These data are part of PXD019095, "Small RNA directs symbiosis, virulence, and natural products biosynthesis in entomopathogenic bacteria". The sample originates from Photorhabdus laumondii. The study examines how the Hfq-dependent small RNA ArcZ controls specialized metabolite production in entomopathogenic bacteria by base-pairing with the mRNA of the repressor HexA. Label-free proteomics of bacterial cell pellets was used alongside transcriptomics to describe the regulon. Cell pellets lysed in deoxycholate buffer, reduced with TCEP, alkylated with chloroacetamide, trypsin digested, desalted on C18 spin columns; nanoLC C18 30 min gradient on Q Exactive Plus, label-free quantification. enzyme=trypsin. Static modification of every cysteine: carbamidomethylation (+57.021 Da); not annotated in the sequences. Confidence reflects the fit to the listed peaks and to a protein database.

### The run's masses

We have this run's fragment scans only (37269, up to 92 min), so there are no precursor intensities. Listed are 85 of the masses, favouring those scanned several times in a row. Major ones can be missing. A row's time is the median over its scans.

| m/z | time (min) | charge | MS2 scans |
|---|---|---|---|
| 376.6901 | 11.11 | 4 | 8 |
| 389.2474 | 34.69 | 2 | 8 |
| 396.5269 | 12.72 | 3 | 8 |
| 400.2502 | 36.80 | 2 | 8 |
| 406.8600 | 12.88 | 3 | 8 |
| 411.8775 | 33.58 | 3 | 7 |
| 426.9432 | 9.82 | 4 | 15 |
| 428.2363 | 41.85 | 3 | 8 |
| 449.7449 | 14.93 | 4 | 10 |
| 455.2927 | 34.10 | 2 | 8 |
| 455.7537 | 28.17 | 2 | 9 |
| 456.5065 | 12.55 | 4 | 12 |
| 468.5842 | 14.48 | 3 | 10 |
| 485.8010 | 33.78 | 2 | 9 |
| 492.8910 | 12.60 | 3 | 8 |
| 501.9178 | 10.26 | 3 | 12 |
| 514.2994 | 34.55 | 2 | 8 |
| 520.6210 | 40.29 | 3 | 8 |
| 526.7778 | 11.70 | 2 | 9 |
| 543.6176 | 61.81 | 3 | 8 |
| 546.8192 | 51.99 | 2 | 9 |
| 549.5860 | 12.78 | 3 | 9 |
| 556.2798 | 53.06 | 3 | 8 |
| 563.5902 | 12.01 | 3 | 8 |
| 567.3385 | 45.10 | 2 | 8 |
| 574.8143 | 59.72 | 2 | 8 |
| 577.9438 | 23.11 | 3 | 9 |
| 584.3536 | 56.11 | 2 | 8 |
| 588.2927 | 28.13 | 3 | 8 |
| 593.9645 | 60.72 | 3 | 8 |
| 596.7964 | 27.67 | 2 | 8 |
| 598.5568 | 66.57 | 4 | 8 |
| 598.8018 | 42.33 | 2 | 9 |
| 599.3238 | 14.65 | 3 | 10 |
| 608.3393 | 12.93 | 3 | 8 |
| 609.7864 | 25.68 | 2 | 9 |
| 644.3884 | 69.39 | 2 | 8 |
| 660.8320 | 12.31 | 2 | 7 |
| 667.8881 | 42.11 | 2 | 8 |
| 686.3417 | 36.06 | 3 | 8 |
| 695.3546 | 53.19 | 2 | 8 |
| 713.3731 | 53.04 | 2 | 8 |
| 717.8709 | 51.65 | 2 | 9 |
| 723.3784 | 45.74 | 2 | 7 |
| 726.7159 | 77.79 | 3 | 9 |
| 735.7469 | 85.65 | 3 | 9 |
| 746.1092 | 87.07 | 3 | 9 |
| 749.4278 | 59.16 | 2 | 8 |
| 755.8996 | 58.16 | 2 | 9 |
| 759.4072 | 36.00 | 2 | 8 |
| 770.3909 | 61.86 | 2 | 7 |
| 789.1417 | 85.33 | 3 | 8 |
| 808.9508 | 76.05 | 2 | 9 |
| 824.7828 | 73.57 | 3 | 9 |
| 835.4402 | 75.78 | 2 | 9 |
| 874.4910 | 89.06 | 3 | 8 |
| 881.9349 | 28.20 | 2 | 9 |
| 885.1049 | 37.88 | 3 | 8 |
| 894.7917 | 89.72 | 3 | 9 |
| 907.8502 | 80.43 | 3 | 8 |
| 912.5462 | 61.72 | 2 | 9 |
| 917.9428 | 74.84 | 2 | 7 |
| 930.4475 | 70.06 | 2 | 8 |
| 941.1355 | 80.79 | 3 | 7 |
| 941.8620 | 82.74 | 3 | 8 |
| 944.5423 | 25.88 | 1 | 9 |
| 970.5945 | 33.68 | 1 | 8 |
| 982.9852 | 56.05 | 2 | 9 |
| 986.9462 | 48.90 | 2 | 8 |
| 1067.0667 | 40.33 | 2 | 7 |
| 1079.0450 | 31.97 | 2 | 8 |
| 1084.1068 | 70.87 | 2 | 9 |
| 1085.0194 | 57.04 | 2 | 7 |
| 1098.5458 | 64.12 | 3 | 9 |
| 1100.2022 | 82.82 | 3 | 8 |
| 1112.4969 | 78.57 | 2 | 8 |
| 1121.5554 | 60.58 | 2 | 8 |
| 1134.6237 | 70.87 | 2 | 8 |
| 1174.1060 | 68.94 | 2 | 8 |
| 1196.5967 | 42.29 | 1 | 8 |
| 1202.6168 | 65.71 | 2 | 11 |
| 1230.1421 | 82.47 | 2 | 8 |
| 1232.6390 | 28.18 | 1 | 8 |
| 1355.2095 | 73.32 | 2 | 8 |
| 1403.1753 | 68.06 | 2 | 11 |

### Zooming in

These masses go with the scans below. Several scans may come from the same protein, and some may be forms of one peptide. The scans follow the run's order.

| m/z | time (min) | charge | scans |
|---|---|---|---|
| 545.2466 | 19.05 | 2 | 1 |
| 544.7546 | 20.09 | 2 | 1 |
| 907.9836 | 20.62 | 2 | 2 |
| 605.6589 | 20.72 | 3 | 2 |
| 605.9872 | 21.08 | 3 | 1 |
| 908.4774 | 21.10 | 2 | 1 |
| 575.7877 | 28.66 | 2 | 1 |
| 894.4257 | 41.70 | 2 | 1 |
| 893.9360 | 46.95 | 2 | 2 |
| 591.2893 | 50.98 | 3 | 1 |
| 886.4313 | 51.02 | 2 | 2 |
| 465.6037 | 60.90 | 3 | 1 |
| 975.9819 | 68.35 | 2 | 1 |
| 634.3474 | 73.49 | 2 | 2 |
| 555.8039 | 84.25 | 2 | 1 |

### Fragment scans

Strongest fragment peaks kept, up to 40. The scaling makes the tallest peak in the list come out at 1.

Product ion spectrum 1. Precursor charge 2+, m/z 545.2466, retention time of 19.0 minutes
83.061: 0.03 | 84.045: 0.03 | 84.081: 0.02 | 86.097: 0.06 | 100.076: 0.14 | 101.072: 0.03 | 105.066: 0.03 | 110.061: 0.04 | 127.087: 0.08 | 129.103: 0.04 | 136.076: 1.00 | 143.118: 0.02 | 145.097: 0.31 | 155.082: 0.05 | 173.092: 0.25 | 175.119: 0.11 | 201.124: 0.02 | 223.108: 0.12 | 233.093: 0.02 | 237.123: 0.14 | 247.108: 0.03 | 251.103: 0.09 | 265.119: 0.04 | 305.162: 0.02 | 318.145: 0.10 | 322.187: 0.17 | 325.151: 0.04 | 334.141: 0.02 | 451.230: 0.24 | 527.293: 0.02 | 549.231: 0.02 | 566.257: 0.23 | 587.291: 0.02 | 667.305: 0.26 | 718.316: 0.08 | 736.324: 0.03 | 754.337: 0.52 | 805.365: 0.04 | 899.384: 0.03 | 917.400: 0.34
Best match: ATYSTN(+0.98)EFR, 99%
Source protein: Elongation factor P (efp, Q7MZX9)
Fragment ions: 84.045 [Imm-E-H2O], 136.076 [Imm-Y], 145.097 [a2], 155.082 [b2-H2O], 173.092 [b2], 175.119 [y1], 223.108 [internal YS-CO], 233.093 [internal YS-H2O], 237.123 [internal TY-CO], 247.108 [internal TY-H2O], 251.103 [internal YS], 265.119 [internal TY], 305.162 [y2-NH3], 318.145 [b3-H2O], 322.187 [y2], 325.151 [y5-H2O++], 451.230 [y3], 549.231 [y4-NH3], 566.257 [y4], 667.305 [y5], 736.324 [y6-H2O], 754.337 [y6], 899.384 [y7-H2O], 917.400 [y7]

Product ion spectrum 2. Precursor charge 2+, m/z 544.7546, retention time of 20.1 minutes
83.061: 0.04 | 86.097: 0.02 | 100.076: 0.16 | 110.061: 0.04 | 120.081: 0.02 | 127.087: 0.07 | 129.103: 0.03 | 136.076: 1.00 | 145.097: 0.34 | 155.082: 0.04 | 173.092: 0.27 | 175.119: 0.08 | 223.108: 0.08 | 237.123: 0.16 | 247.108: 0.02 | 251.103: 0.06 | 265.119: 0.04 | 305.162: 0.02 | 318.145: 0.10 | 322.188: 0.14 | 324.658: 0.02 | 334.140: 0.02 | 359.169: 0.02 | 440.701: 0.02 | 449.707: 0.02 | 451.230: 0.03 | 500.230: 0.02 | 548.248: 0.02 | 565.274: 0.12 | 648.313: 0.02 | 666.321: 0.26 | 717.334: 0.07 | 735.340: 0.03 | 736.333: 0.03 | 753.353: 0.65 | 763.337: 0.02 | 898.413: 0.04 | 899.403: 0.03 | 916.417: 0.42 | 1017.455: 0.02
Relative to scan 1, this peptide measures about 0.98 Da lighter. The peaks in common include scan 1's b2, y1, y2 and y3. Shifted by that mass: that scan's y4 to 565.274, y5 to 666.321, y6 to 753.353, y7 to 916.417.
Best match: ATYSTNEFR, 99%
Source protein: Elongation factor P (efp, Q7MZX9)
Fragment ions: 120.081 [Imm-F], 136.076 [Imm-Y], 145.097 [a2], 155.082 [b2-H2O], 173.092 [b2], 175.119 [y1], 223.108 [internal YS-CO], 237.123 [internal TY-CO], 247.108 [internal TY-H2O], 251.103 [internal YS], 265.119 [internal TY], 305.162 [y2-NH3], 318.145 [b3-H2O], 322.188 [y2], 324.658 [y5-H2O++], 449.707 [y7-H2O++], 451.230 [y3], 500.230 [y8-H2O++], 548.248 [y4-NH3], 565.274 [y4], 648.313 [y5-H2O], 666.321 [y5], 735.340 [y6-H2O], 736.333 [y6-NH3], 753.353 [y6], 898.413 [y7-H2O], 899.403 [y7-H2O M+1], 916.417 [y7], 1017.455 [y8]

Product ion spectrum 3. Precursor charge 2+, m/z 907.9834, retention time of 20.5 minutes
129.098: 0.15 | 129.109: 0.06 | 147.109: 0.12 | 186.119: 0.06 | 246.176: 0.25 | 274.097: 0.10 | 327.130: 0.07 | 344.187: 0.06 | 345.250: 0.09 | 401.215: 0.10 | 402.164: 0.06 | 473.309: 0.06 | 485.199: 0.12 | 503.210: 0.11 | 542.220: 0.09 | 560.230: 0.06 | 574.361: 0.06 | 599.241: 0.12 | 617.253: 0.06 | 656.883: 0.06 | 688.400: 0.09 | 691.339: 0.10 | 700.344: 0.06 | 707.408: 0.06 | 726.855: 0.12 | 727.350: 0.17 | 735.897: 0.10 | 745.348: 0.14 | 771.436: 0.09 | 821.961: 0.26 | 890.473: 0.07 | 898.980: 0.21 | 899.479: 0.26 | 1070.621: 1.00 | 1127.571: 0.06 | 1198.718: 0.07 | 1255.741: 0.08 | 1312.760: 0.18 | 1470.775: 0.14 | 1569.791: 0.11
Best match: GDTAGTGGKPATLNTGAVVK, 99%
Source protein: Elongation factor P (efp, Q7MZX9)
Fragment ions: 327.130 [b4-H2O], 344.187 [internal TGGK], 345.250 [y3], 402.164 [b5], 473.309 [y5], 485.199 [b6-H2O], 503.210 [b6], 542.220 [b7-H2O], 560.230 [b7], 574.361 [y6], 599.241 [b8-H2O], 617.253 [b8], 656.883 [y14++], 688.400 [y7], 691.339 [b16-H2O++], 700.344 [b16++], 707.408 [y15++], 726.855 [b17-H2O++], 727.350 [b17-H2O++ M+1], 745.348 [b9], 771.436 [y17++], 821.961 [y18++], 898.980 [precursor-H2O++], 899.479 [precursor-NH3++], 1070.621 [y11], 1127.571 [b13], 1198.718 [y12], 1255.741 [y13], 1312.760 [y14], 1569.791 [b18]

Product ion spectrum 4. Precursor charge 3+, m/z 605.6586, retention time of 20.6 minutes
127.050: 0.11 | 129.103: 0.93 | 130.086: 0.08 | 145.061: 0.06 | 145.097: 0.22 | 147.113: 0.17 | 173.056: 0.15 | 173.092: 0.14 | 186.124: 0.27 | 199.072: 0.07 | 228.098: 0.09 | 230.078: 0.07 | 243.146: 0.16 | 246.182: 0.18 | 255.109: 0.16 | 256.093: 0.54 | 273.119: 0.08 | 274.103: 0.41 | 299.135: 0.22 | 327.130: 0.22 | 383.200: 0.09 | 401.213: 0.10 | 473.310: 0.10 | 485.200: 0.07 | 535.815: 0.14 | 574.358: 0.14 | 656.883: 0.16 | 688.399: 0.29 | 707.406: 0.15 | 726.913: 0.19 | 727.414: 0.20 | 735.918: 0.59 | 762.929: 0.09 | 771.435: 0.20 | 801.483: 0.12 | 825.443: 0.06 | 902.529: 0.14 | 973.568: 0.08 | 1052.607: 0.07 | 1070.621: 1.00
The same neutral mass as scan 3, at another charge and at about the same time. Shared peaks include that scan's y5, y6, y7, y11, y14++, y15++ and y17++.
Best match: GDTAGTGGKPATLNTGAVVK, 99%
Source protein: Elongation factor P (efp, Q7MZX9)
Fragment ions: 129.103 [y1-H2O], 130.086 [y1-NH3], 145.061 [a2], 145.097 [internal TA-CO], 147.113 [y1], 173.056 [b2], 173.092 [internal TA], 186.124 [internal GK], 243.146 [internal GGK], 246.182 [y2], 255.109 [internal NTG-H2O], 256.093 [b3-H2O], 273.119 [internal NTG], 274.103 [b3], 327.130 [b4-H2O], 473.310 [y5], 485.200 [b6-H2O], 535.815 [y11++], 574.358 [y6], 656.883 [y14++], 688.399 [y7], 707.406 [y15++], 726.913 [y16-H2O++], 727.414 [y16-H2O++ M+1], 735.918 [y16++], 762.929 [y17-NH3++], 771.435 [y17++], 801.483 [y8], 902.529 [y9], 973.568 [y10], 1052.607 [y11-H2O], 1070.621 [y11]

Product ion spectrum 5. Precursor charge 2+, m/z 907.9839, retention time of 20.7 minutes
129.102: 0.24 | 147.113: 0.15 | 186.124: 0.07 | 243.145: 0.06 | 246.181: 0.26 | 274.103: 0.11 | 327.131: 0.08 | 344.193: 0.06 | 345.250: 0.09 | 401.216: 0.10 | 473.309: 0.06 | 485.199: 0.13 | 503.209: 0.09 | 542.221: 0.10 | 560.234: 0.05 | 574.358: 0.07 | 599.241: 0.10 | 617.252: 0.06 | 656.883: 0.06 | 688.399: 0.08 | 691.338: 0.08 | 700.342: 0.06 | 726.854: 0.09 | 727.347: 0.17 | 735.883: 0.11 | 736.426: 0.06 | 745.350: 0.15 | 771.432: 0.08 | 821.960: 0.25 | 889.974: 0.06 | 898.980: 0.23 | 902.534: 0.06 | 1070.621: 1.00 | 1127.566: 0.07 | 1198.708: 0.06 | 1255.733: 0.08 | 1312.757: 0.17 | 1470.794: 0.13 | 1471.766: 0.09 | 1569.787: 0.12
Same neutral mass as scan 4, at another charge and at about the same time. The peaks in common include scan 4's y2, y5, y6, y7, y9, y11, y14++ and y17++.
Best match: GDTAGTGGKPATLNTGAVVK, 99%
Source protein: Elongation factor P (efp, Q7MZX9)
Fragment ions: 129.102 [y1-H2O], 147.113 [y1], 186.124 [internal GK], 243.145 [internal GGK], 246.181 [y2], 274.103 [b3], 327.131 [b4-H2O], 344.193 [internal TGGK], 345.250 [y3], 473.309 [y5], 485.199 [b6-H2O], 503.209 [b6], 542.221 [b7-H2O], 560.234 [b7], 574.358 [y6], 599.241 [b8-H2O], 617.252 [b8], 656.883 [y14++], 688.399 [y7], 691.338 [b16-H2O++], 700.342 [b16++], 726.854 [b17-H2O++], 727.347 [b17-H2O++ M+1], 745.350 [b9], 771.432 [y17++], 821.960 [y18++], 898.980 [precursor-H2O++], 902.534 [y9], 1070.621 [y11], 1127.566 [b13], 1198.708 [y12], 1255.733 [y13], 1312.757 [y14], 1569.787 [b18]

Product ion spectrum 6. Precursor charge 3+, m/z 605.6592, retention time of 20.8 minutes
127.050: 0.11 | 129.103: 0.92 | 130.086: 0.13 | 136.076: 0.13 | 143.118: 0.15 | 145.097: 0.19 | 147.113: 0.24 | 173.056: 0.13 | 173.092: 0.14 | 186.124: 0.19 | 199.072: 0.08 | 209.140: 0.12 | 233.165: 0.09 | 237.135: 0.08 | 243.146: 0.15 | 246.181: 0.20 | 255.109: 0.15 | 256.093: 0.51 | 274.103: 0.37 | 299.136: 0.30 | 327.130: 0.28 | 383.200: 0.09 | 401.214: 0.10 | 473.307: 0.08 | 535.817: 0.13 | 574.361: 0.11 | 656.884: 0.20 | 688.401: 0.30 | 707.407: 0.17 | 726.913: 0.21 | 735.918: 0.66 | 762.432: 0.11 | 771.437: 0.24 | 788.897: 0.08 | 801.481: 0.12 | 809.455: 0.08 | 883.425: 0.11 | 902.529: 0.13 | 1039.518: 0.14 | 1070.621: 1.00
The same precursor as scan 4 and at about the same time. Shared peaks include that scan's y8, y9, y11, y11++, y14++, y15++, y16++ and y17++.
Best match: GDTAGTGGKPATLNTGAVVK, 99%
Source protein: Elongation factor P (efp, Q7MZX9)
Fragment ions: 129.103 [y1-H2O], 130.086 [y1-NH3], 145.097 [internal TA-CO], 147.113 [y1], 173.056 [b2], 173.092 [internal TA], 186.124 [internal GK], 243.146 [internal GGK], 246.181 [y2], 256.093 [b3-H2O], 274.103 [b3], 327.130 [b4-H2O], 473.307 [y5], 535.817 [y11++], 574.361 [y6], 656.884 [y14++], 688.401 [y7], 707.407 [y15++], 726.913 [y16-H2O++], 735.918 [y16++], 762.432 [y17-H2O++], 771.437 [y17++], 801.481 [y8], 902.529 [y9], 1070.621 [y11]

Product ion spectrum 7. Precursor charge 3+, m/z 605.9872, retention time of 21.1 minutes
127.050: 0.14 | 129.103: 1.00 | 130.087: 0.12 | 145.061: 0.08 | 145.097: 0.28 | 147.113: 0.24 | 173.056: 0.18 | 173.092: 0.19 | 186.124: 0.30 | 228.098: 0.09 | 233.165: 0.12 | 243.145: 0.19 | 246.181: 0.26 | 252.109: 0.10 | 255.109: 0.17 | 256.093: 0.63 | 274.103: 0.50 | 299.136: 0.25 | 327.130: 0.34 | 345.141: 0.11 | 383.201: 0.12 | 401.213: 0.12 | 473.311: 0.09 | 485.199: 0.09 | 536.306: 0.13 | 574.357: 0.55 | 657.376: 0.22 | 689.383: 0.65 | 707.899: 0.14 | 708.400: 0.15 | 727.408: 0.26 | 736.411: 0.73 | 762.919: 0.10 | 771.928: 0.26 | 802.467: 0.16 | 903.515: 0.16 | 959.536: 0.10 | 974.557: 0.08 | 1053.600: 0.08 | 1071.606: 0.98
Relative to scan 6, this peptide measures about 0.98 Da heavier. The peaks in common include scan 6's b2, b3, y1, y2, y5 and y6. Shifted by that mass, divided by the ion's charge: scan 6's y7 to 689.383, y8 to 802.467, y9 to 903.515, y11 to 1071.606, y11++ to 536.306.
Best match: GDTAGTGGKPATLN(+0.98)TGAVVK, 99%
Source protein: Elongation factor P (efp, Q7MZX9)
Fragment ions: 129.103 [y1-H2O], 130.087 [y1-NH3], 145.061 [a2], 145.097 [internal TA-CO], 147.113 [y1], 173.056 [b2], 173.092 [internal TA], 186.124 [internal GK], 243.145 [internal GGK], 246.181 [y2], 256.093 [b3-H2O], 274.103 [b3], 327.130 [b4-H2O], 345.141 [b4], 473.311 [y5], 485.199 [b6-H2O], 536.306 [y11++], 574.357 [y6], 657.376 [y14++], 689.383 [y7], 707.899 [y15++], 708.400 [y15++ M+1], 727.408 [y16-H2O++], 736.411 [y16++], 762.919 [y17-H2O++], 771.928 [y17++], 802.467 [y8], 903.515 [y9], 974.557 [y10], 1053.600 [y11-H2O], 1071.606 [y11]

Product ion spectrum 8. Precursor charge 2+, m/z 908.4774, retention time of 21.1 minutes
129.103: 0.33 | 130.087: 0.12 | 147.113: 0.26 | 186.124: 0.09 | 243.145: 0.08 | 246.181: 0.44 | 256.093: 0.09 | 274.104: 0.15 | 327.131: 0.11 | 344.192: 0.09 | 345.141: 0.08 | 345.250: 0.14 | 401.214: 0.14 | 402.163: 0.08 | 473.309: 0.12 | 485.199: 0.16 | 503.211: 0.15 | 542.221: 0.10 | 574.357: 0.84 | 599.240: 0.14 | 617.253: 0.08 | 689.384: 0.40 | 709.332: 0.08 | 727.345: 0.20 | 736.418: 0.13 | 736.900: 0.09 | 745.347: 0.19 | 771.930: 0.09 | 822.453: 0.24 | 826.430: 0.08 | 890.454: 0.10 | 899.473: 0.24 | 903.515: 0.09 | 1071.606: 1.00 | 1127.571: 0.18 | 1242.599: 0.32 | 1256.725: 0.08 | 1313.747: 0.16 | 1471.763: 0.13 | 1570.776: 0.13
The same neutral mass as scan 7, in a different charge state and at about the same time. The peaks in common include scan 7's y1, y2, y5, y6, y7, y9, y11 and y17++.
Best match: GDTAGTGGKPATLN(+0.98)TGAVVK, 99%
Source protein: Elongation factor P (efp, Q7MZX9)
Fragment ions: 129.103 [y1-H2O], 130.087 [y1-NH3], 147.113 [y1], 186.124 [internal GK], 243.145 [internal GGK], 246.181 [y2], 256.093 [b3-H2O], 274.104 [b3], 327.131 [b4-H2O], 344.192 [internal TGGK], 345.141 [b4], 345.250 [y3], 402.163 [b5], 473.309 [y5], 485.199 [b6-H2O], 503.211 [b6], 542.221 [b7-H2O], 574.357 [y6], 599.240 [b8-H2O], 617.253 [b8], 689.384 [y7], 727.345 [b9-H2O], 745.347 [b9], 771.930 [y17++], 822.453 [y18++], 899.473 [precursor-H2O++], 903.515 [y9], 1071.606 [y11], 1127.571 [b13], 1242.599 [b14], 1256.725 [y13], 1313.747 [y14], 1570.776 [b18]

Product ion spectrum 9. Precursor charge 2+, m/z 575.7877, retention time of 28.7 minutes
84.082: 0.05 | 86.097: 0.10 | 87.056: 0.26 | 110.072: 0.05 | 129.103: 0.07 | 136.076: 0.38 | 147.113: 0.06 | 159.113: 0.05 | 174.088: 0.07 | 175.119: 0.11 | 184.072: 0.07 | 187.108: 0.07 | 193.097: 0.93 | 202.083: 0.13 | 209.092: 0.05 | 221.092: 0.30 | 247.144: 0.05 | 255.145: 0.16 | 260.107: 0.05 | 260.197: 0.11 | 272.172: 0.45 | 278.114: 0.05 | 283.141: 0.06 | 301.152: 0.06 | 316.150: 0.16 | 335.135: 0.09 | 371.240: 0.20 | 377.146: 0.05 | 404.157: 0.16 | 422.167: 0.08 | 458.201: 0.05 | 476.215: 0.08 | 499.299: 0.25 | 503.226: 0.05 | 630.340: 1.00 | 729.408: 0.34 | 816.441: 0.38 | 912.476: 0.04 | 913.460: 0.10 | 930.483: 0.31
Best match: GYNSVMQVPR, 99%
Source protein: Large ribosomal subunit protein uL5 (rplE, Q7MYG3)
Fragment ions: 87.056 [Imm-N], 136.076 [Imm-Y], 159.113 [internal SV-CO], 174.088 [internal NS-CO], 175.119 [y1], 184.072 [internal NS-H2O], 187.108 [internal SV], 193.097 [a2], 202.083 [internal NS], 221.092 [b2], 255.145 [y2-NH3], 260.107 [internal MQ], 272.172 [y2], 278.114 [internal YN], 283.141 [internal NSV-H2O], 301.152 [internal NSV], 335.135 [b3], 371.240 [y3], 404.157 [b4-H2O], 422.167 [b4], 499.299 [y4], 503.226 [b5-H2O], 630.340 [y5], 729.408 [y6], 816.441 [y7], 912.476 [y8-H2O], 913.460 [y8-NH3], 930.483 [y8]

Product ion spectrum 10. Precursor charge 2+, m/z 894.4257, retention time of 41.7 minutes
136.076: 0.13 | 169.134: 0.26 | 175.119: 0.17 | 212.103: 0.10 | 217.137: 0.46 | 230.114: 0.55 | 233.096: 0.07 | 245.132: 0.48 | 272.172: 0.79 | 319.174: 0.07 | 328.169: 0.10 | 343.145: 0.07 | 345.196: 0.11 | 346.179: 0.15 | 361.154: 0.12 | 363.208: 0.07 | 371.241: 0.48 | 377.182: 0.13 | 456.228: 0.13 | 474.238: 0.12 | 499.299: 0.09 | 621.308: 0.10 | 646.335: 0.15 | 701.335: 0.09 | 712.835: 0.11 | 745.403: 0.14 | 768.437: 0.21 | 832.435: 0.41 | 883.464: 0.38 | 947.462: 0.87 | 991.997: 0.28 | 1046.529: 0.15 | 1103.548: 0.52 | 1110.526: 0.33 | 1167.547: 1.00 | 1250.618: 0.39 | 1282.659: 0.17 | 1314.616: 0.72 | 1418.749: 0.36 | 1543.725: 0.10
Compared with scan 9, the neutral mass is about 637.28 Da heavier. Recurring here: that scan's y1, y2, y3 and y4.
Best match: LMTQFGYN(+0.98)SVM(+15.99)QVPR, 99%
Source protein: Large ribosomal subunit protein uL5 (rplE, Q7MYG3)
Fragment ions: 136.076 [Imm-Y], 175.119 [y1], 212.103 [internal TQ-H2O], 217.137 [a2], 230.114 [internal TQ], 233.096 [internal MT], 245.132 [b2], 272.172 [y2], 328.169 [b3-H2O], 343.145 [internal MTQ-H2O], 346.179 [b3], 361.154 [internal MTQ], 371.241 [y3], 377.182 [internal TQF], 456.228 [b4-H2O], 474.238 [b4], 499.299 [y4], 621.308 [b5], 646.335 [y5], 712.835 [y12-H2O++], 745.403 [y6], 768.437 [y7-CH4SO], 832.435 [y7], 883.464 [y8-CH4SO], 947.462 [y8], 1046.529 [y9-CH4SO], 1103.548 [y10-CH4SO], 1110.526 [y9], 1167.547 [y10], 1250.618 [y11-CH4SO], 1314.616 [y11], 1543.725 [y13]

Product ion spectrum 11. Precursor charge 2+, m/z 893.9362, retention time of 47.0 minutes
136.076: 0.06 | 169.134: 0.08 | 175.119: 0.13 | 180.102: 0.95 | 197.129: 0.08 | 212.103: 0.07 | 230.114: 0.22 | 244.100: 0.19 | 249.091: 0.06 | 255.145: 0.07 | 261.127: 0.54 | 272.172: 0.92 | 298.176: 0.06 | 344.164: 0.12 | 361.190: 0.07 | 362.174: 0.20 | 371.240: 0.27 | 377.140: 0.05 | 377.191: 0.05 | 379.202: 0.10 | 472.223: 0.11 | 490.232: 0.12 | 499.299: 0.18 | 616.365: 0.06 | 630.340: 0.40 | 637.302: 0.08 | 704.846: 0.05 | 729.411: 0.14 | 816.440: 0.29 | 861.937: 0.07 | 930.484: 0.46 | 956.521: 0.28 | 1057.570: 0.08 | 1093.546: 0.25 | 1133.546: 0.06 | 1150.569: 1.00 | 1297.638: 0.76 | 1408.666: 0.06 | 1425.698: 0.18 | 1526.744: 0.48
Against scan 10, this peptide measures about 0.98 Da lighter. Shared peaks include that scan's y1, y2, y3 and y4.
Best match: LM(+15.99)TQFGYNSVMQVPR, 99%
Source protein: Large ribosomal subunit protein uL5 (rplE, Q7MYG3)
Fragment ions: 136.076 [Imm-Y], 175.119 [y1], 197.129 [b2-CH4SO], 212.103 [internal TQ-H2O], 230.114 [internal TQ], 249.091 [internal M(+15.99)T], 255.145 [y2-NH3], 261.127 [b2], 272.172 [y2], 298.176 [b3-CH4SO], 344.164 [b3-H2O], 362.174 [b3], 371.240 [y3], 472.223 [b4-H2O], 490.232 [b4], 499.299 [y4], 630.340 [y5], 637.302 [b5], 729.411 [y6], 816.440 [y7], 861.937 [precursor-CH4SO++], 930.484 [y8], 1093.546 [y9], 1133.546 [y10-NH3], 1150.569 [y10], 1297.638 [y11], 1408.666 [y12-NH3], 1425.698 [y12], 1526.744 [y13]

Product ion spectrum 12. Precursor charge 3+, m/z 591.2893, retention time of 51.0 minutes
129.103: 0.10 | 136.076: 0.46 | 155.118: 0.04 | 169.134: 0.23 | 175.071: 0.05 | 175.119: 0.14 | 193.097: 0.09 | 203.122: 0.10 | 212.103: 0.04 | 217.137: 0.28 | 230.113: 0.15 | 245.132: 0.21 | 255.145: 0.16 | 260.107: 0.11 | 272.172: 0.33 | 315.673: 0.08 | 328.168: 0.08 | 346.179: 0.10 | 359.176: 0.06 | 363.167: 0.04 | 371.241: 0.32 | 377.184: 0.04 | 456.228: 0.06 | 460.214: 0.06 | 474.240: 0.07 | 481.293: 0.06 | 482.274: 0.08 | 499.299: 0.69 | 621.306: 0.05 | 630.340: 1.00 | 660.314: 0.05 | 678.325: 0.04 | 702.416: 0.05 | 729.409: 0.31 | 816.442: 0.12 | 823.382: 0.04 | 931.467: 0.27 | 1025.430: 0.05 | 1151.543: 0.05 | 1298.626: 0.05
Relative to scan 10, the neutral mass is about 15.99 Da lighter. The peaks in common include scan 10's b2, b3, b4, b5, y1, y2, y3 and y4. Shifted by that mass: scan 10's y5 to 630.340, y6 to 729.409, y7 to 816.442, y8 to 931.467, y10 to 1151.543.
Best match: LMTQFGYN(+0.98)SVMQVPR, 99%
Source protein: Large ribosomal subunit protein uL5 (rplE, Q7MYG3)
Fragment ions: 136.076 [Imm-Y], 175.119 [y1], 212.103 [internal TQ-H2O], 217.137 [a2], 230.113 [internal TQ], 245.132 [b2], 255.145 [y2-NH3], 260.107 [internal MQ], 272.172 [y2], 315.673 [y5++], 328.168 [b3-H2O], 346.179 [b3], 359.176 [internal VMQ], 371.241 [y3], 377.184 [internal TQF], 456.228 [b4-H2O], 474.240 [b4], 481.293 [y4-H2O], 482.274 [y4-NH3], 499.299 [y4], 621.306 [b5], 630.340 [y5], 660.314 [b6-H2O], 678.325 [b6], 729.409 [y6], 816.442 [y7], 823.382 [b7-H2O], 931.467 [y8], 1151.543 [y10], 1298.626 [y11]

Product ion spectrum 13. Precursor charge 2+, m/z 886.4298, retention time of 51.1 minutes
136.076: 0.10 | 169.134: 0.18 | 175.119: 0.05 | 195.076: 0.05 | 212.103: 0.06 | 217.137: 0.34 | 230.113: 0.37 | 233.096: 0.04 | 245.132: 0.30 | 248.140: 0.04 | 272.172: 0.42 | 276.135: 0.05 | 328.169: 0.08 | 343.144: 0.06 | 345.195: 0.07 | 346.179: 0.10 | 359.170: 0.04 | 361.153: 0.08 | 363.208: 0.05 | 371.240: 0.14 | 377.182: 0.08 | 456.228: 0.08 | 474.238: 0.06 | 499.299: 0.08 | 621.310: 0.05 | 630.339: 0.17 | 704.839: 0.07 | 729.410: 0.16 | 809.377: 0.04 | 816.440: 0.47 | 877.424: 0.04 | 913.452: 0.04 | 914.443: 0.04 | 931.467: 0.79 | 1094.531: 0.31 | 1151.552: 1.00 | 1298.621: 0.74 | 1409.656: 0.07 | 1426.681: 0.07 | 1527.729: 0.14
The same neutral mass as scan 12, at another charge and at about the same time. The peaks in common include scan 12's y3, y4, y5, y6, y7, y8, y10 and y11.
Best match: LMTQFGYN(+0.98)SVMQVPR, 99%
Source protein: Large ribosomal subunit protein uL5 (rplE, Q7MYG3)
Fragment ions: 136.076 [Imm-Y], 175.119 [y1], 212.103 [internal TQ-H2O], 217.137 [a2], 230.113 [internal TQ], 233.096 [internal MT], 245.132 [b2], 248.140 [internal QF-CO], 272.172 [y2], 276.135 [internal QF], 328.169 [b3-H2O], 343.144 [internal MTQ-H2O], 346.179 [b3], 359.170 [internal VMQ], 361.153 [internal MTQ], 371.240 [y3], 377.182 [internal TQF], 456.228 [b4-H2O], 474.238 [b4], 499.299 [y4], 621.310 [b5], 630.339 [y5], 704.839 [y12-H2O++], 729.410 [y6], 816.440 [y7], 877.424 [precursor-H2O++], 913.452 [y8-H2O], 914.443 [y8-NH3], 931.467 [y8], 1094.531 [y9], 1151.552 [y10], 1298.621 [y11], 1409.656 [y12-NH3], 1426.681 [y12], 1527.729 [y13]

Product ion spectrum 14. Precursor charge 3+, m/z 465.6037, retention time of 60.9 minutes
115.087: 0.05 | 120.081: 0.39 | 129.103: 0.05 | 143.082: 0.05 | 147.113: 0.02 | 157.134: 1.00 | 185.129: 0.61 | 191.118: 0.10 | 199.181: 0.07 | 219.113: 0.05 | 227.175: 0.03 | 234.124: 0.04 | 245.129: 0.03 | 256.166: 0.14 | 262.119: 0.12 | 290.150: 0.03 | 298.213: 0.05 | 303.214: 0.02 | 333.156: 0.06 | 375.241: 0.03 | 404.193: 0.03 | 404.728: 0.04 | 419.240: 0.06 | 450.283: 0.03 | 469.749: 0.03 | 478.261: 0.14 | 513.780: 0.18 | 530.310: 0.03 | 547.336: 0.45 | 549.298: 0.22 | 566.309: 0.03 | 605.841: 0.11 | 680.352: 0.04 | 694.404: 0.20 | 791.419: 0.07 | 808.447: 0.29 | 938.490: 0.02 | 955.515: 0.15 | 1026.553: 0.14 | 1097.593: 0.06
Best match: ALLAAFNFPFRK, 99%
Source protein: Large ribosomal subunit protein uL5 (rplE, Q7MYG3)
Fragment ions: 115.087 [internal AA-CO], 120.081 [Imm-F], 129.103 [y1-H2O], 143.082 [internal AA], 147.113 [y1], 157.134 [a2], 185.129 [b2], 191.118 [internal AF-CO], 199.181 [internal LL-CO], 219.113 [internal AF], 227.175 [internal LL], 234.124 [internal FN-CO], 245.129 [internal FP], 256.166 [internal LAA], 262.119 [internal FN], 290.150 [internal AAF], 298.213 [b3], 303.214 [y2], 333.156 [internal AFN], 404.193 [internal AAFN], 404.728 [y6++], 450.283 [y3], 469.749 [y7-NH3++], 478.261 [y7++], 513.780 [y8++], 530.310 [y4-NH3], 547.336 [y4], 549.298 [y9++], 605.841 [y10++], 694.404 [y5], 791.419 [y6-NH3], 808.447 [y6], 938.490 [y7-NH3], 955.515 [y7], 1026.553 [y8], 1097.593 [y9]

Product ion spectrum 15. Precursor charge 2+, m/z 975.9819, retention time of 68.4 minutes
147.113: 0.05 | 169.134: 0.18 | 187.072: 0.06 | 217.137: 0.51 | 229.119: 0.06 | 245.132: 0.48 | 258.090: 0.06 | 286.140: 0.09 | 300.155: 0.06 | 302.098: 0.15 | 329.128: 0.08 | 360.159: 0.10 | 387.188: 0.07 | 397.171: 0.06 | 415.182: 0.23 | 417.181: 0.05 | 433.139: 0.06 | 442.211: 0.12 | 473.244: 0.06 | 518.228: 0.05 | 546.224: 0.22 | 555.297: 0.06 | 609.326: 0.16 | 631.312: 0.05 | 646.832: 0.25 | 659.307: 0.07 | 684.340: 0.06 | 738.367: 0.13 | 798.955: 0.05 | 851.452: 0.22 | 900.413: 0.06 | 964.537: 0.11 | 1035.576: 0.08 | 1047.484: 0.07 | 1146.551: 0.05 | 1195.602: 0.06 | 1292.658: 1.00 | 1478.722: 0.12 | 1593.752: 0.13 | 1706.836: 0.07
Best match: IMLDGEPCAILESEFVK, 99%
Source protein: Elongation factor P (efp, Q7MZX9)
Fragment ions: 147.113 [y1], 187.072 [internal GE], 217.137 [a2], 229.119 [internal LD], 245.132 [b2], 258.090 [internal PC], 286.140 [internal LDG], 302.098 [internal DGE], 329.128 [internal PCA], 360.159 [internal MLD], 415.182 [internal LDGE], 417.181 [internal MLDG], 442.211 [internal PCAI], 473.244 [b4], 555.297 [internal PCAIL], 609.326 [y5], 631.312 [a6], 646.832 [y11++], 659.307 [b6], 684.340 [internal PCAILE], 738.367 [y6], 851.452 [y7], 964.537 [y8], 1035.576 [y9], 1195.602 [y10], 1292.658 [y11], 1478.722 [y13], 1593.752 [y14], 1706.836 [y15]

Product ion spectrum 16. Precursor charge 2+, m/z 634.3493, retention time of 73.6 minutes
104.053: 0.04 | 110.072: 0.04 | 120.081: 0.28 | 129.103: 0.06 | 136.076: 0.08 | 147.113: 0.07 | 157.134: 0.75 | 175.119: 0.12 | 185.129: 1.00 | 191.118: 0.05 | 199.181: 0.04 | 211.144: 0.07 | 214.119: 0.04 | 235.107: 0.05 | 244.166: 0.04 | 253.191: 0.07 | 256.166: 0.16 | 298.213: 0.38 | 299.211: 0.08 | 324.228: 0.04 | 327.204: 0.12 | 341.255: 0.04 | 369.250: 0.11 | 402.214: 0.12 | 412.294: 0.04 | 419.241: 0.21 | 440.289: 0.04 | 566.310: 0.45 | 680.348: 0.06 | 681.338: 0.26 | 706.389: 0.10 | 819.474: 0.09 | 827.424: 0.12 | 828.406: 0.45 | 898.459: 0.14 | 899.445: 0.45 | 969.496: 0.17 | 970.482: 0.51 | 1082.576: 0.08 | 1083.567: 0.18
Compared with scan 14, this peptide measures about 127.11 Da lighter. The peaks in common include scan 14's b2 and b3. Moved by the same mass: scan 14's y6 to 681.338 (y5 here), y7 to 828.406 (y6 here), y8 to 899.445 (y7 here), y9 to 970.482 (y8 here).
Best match: ALLAAFN(+0.98)FPFR, 99%
Source protein: Large ribosomal subunit protein uL5 (rplE, Q7MYG3)
Fragment ions: 120.081 [Imm-F], 157.134 [a2], 175.119 [y1], 185.129 [b2], 256.166 [internal LAA], 298.213 [b3], 299.211 [b3 M+1], 341.255 [a4], 369.250 [b4], 402.214 [y3-NH3], 412.294 [a5], 419.241 [y3], 440.289 [b5], 566.310 [y4], 681.338 [y5], 828.406 [y6], 899.445 [y7], 970.482 [y8], 1083.567 [y9]

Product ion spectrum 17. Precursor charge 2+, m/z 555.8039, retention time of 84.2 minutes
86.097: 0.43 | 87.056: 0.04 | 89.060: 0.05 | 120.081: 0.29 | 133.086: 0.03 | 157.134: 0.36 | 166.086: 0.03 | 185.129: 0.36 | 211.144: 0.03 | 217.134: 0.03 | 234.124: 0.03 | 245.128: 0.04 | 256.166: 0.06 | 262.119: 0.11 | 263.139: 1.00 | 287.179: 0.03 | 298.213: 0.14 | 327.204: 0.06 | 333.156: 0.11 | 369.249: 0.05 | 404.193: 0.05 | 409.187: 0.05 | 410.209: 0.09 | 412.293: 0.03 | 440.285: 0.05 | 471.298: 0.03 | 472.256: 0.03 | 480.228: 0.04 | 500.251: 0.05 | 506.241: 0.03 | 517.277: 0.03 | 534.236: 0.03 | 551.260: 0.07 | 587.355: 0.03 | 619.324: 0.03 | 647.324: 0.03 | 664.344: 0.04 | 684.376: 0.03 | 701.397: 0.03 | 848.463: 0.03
Compared with scan 14, the neutral mass is about 284.20 Da lighter. Shared peaks include scan 14's b2 and b3. Shifted by that mass: that scan's y3 to 166.086 (y1 here), y4 to 263.139 (y2 here), y5 to 410.209 (y3 here).
Best match: ALLAAFNFPF, 99%
Source protein: Large ribosomal subunit protein uL5 (rplE, Q7MYG3)
Fragment ions: 86.097 [Imm-L/I], 87.056 [Imm-N], 120.081 [Imm-F], 157.134 [a2], 166.086 [y1], 185.129 [b2], 234.124 [internal FN-CO], 245.128 [y2-H2O], 256.166 [internal LAA], 262.119 [internal FN], 263.139 [y2], 298.213 [b3], 333.156 [internal AFN], 369.249 [b4], 404.193 [internal AAFN], 409.187 [internal FNF], 410.209 [y3], 412.293 [a5], 440.285 [b5], 480.228 [internal AFNF], 506.241 [y4-H2O], 587.355 [b6], 684.376 [b7-NH3], 701.397 [b7], 848.463 [b8]

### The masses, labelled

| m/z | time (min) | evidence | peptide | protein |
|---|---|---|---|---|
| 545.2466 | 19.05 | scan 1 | ATYSTN(+0.98)EFR | efp |
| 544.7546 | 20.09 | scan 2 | ATYSTNEFR | efp |
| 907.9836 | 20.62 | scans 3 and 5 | GDTAGTGGKPATLNTGAVVK | efp |
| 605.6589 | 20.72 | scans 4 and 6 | GDTAGTGGKPATLNTGAVVK | efp |
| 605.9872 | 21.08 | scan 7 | GDTAGTGGKPATLN(+0.98)TGAVVK | efp |
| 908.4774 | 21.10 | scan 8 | GDTAGTGGKPATLN(+0.98)TGAVVK | efp |
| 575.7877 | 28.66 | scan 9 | GYNSVMQVPR | rplE |
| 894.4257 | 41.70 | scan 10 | LMTQFGYN(+0.98)SVM(+15.99)QVPR | rplE |
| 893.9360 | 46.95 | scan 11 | LM(+15.99)TQFGYNSVMQVPR | rplE |
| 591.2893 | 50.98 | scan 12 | LMTQFGYN(+0.98)SVMQVPR | rplE |
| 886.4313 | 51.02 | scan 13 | LMTQFGYN(+0.98)SVMQVPR | rplE |
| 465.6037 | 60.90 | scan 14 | ALLAAFNFPFRK | rplE |
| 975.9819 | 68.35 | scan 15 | IMLDGEPCAILESEFVK | efp |
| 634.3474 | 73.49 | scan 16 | ALLAAFN(+0.98)FPFR | rplE |
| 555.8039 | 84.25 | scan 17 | ALLAAFNFPF | rplE |

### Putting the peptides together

- Scans 1, 2, 3, 4, 5, 6, 7, 8 and 15: 3 peptides of Elongation factor P (efp, Q7MZX9). These scans cover residues 2-10, 15-31 and 144-163 of its 188 residues.
- Scans 9, 10, 11, 12, 13, 14, 16 and 17: 5 peptides of Large ribosomal subunit protein uL5 (rplE, Q7MYG3). These scans cover residues 16-30 and 168-179 of its 179 residues.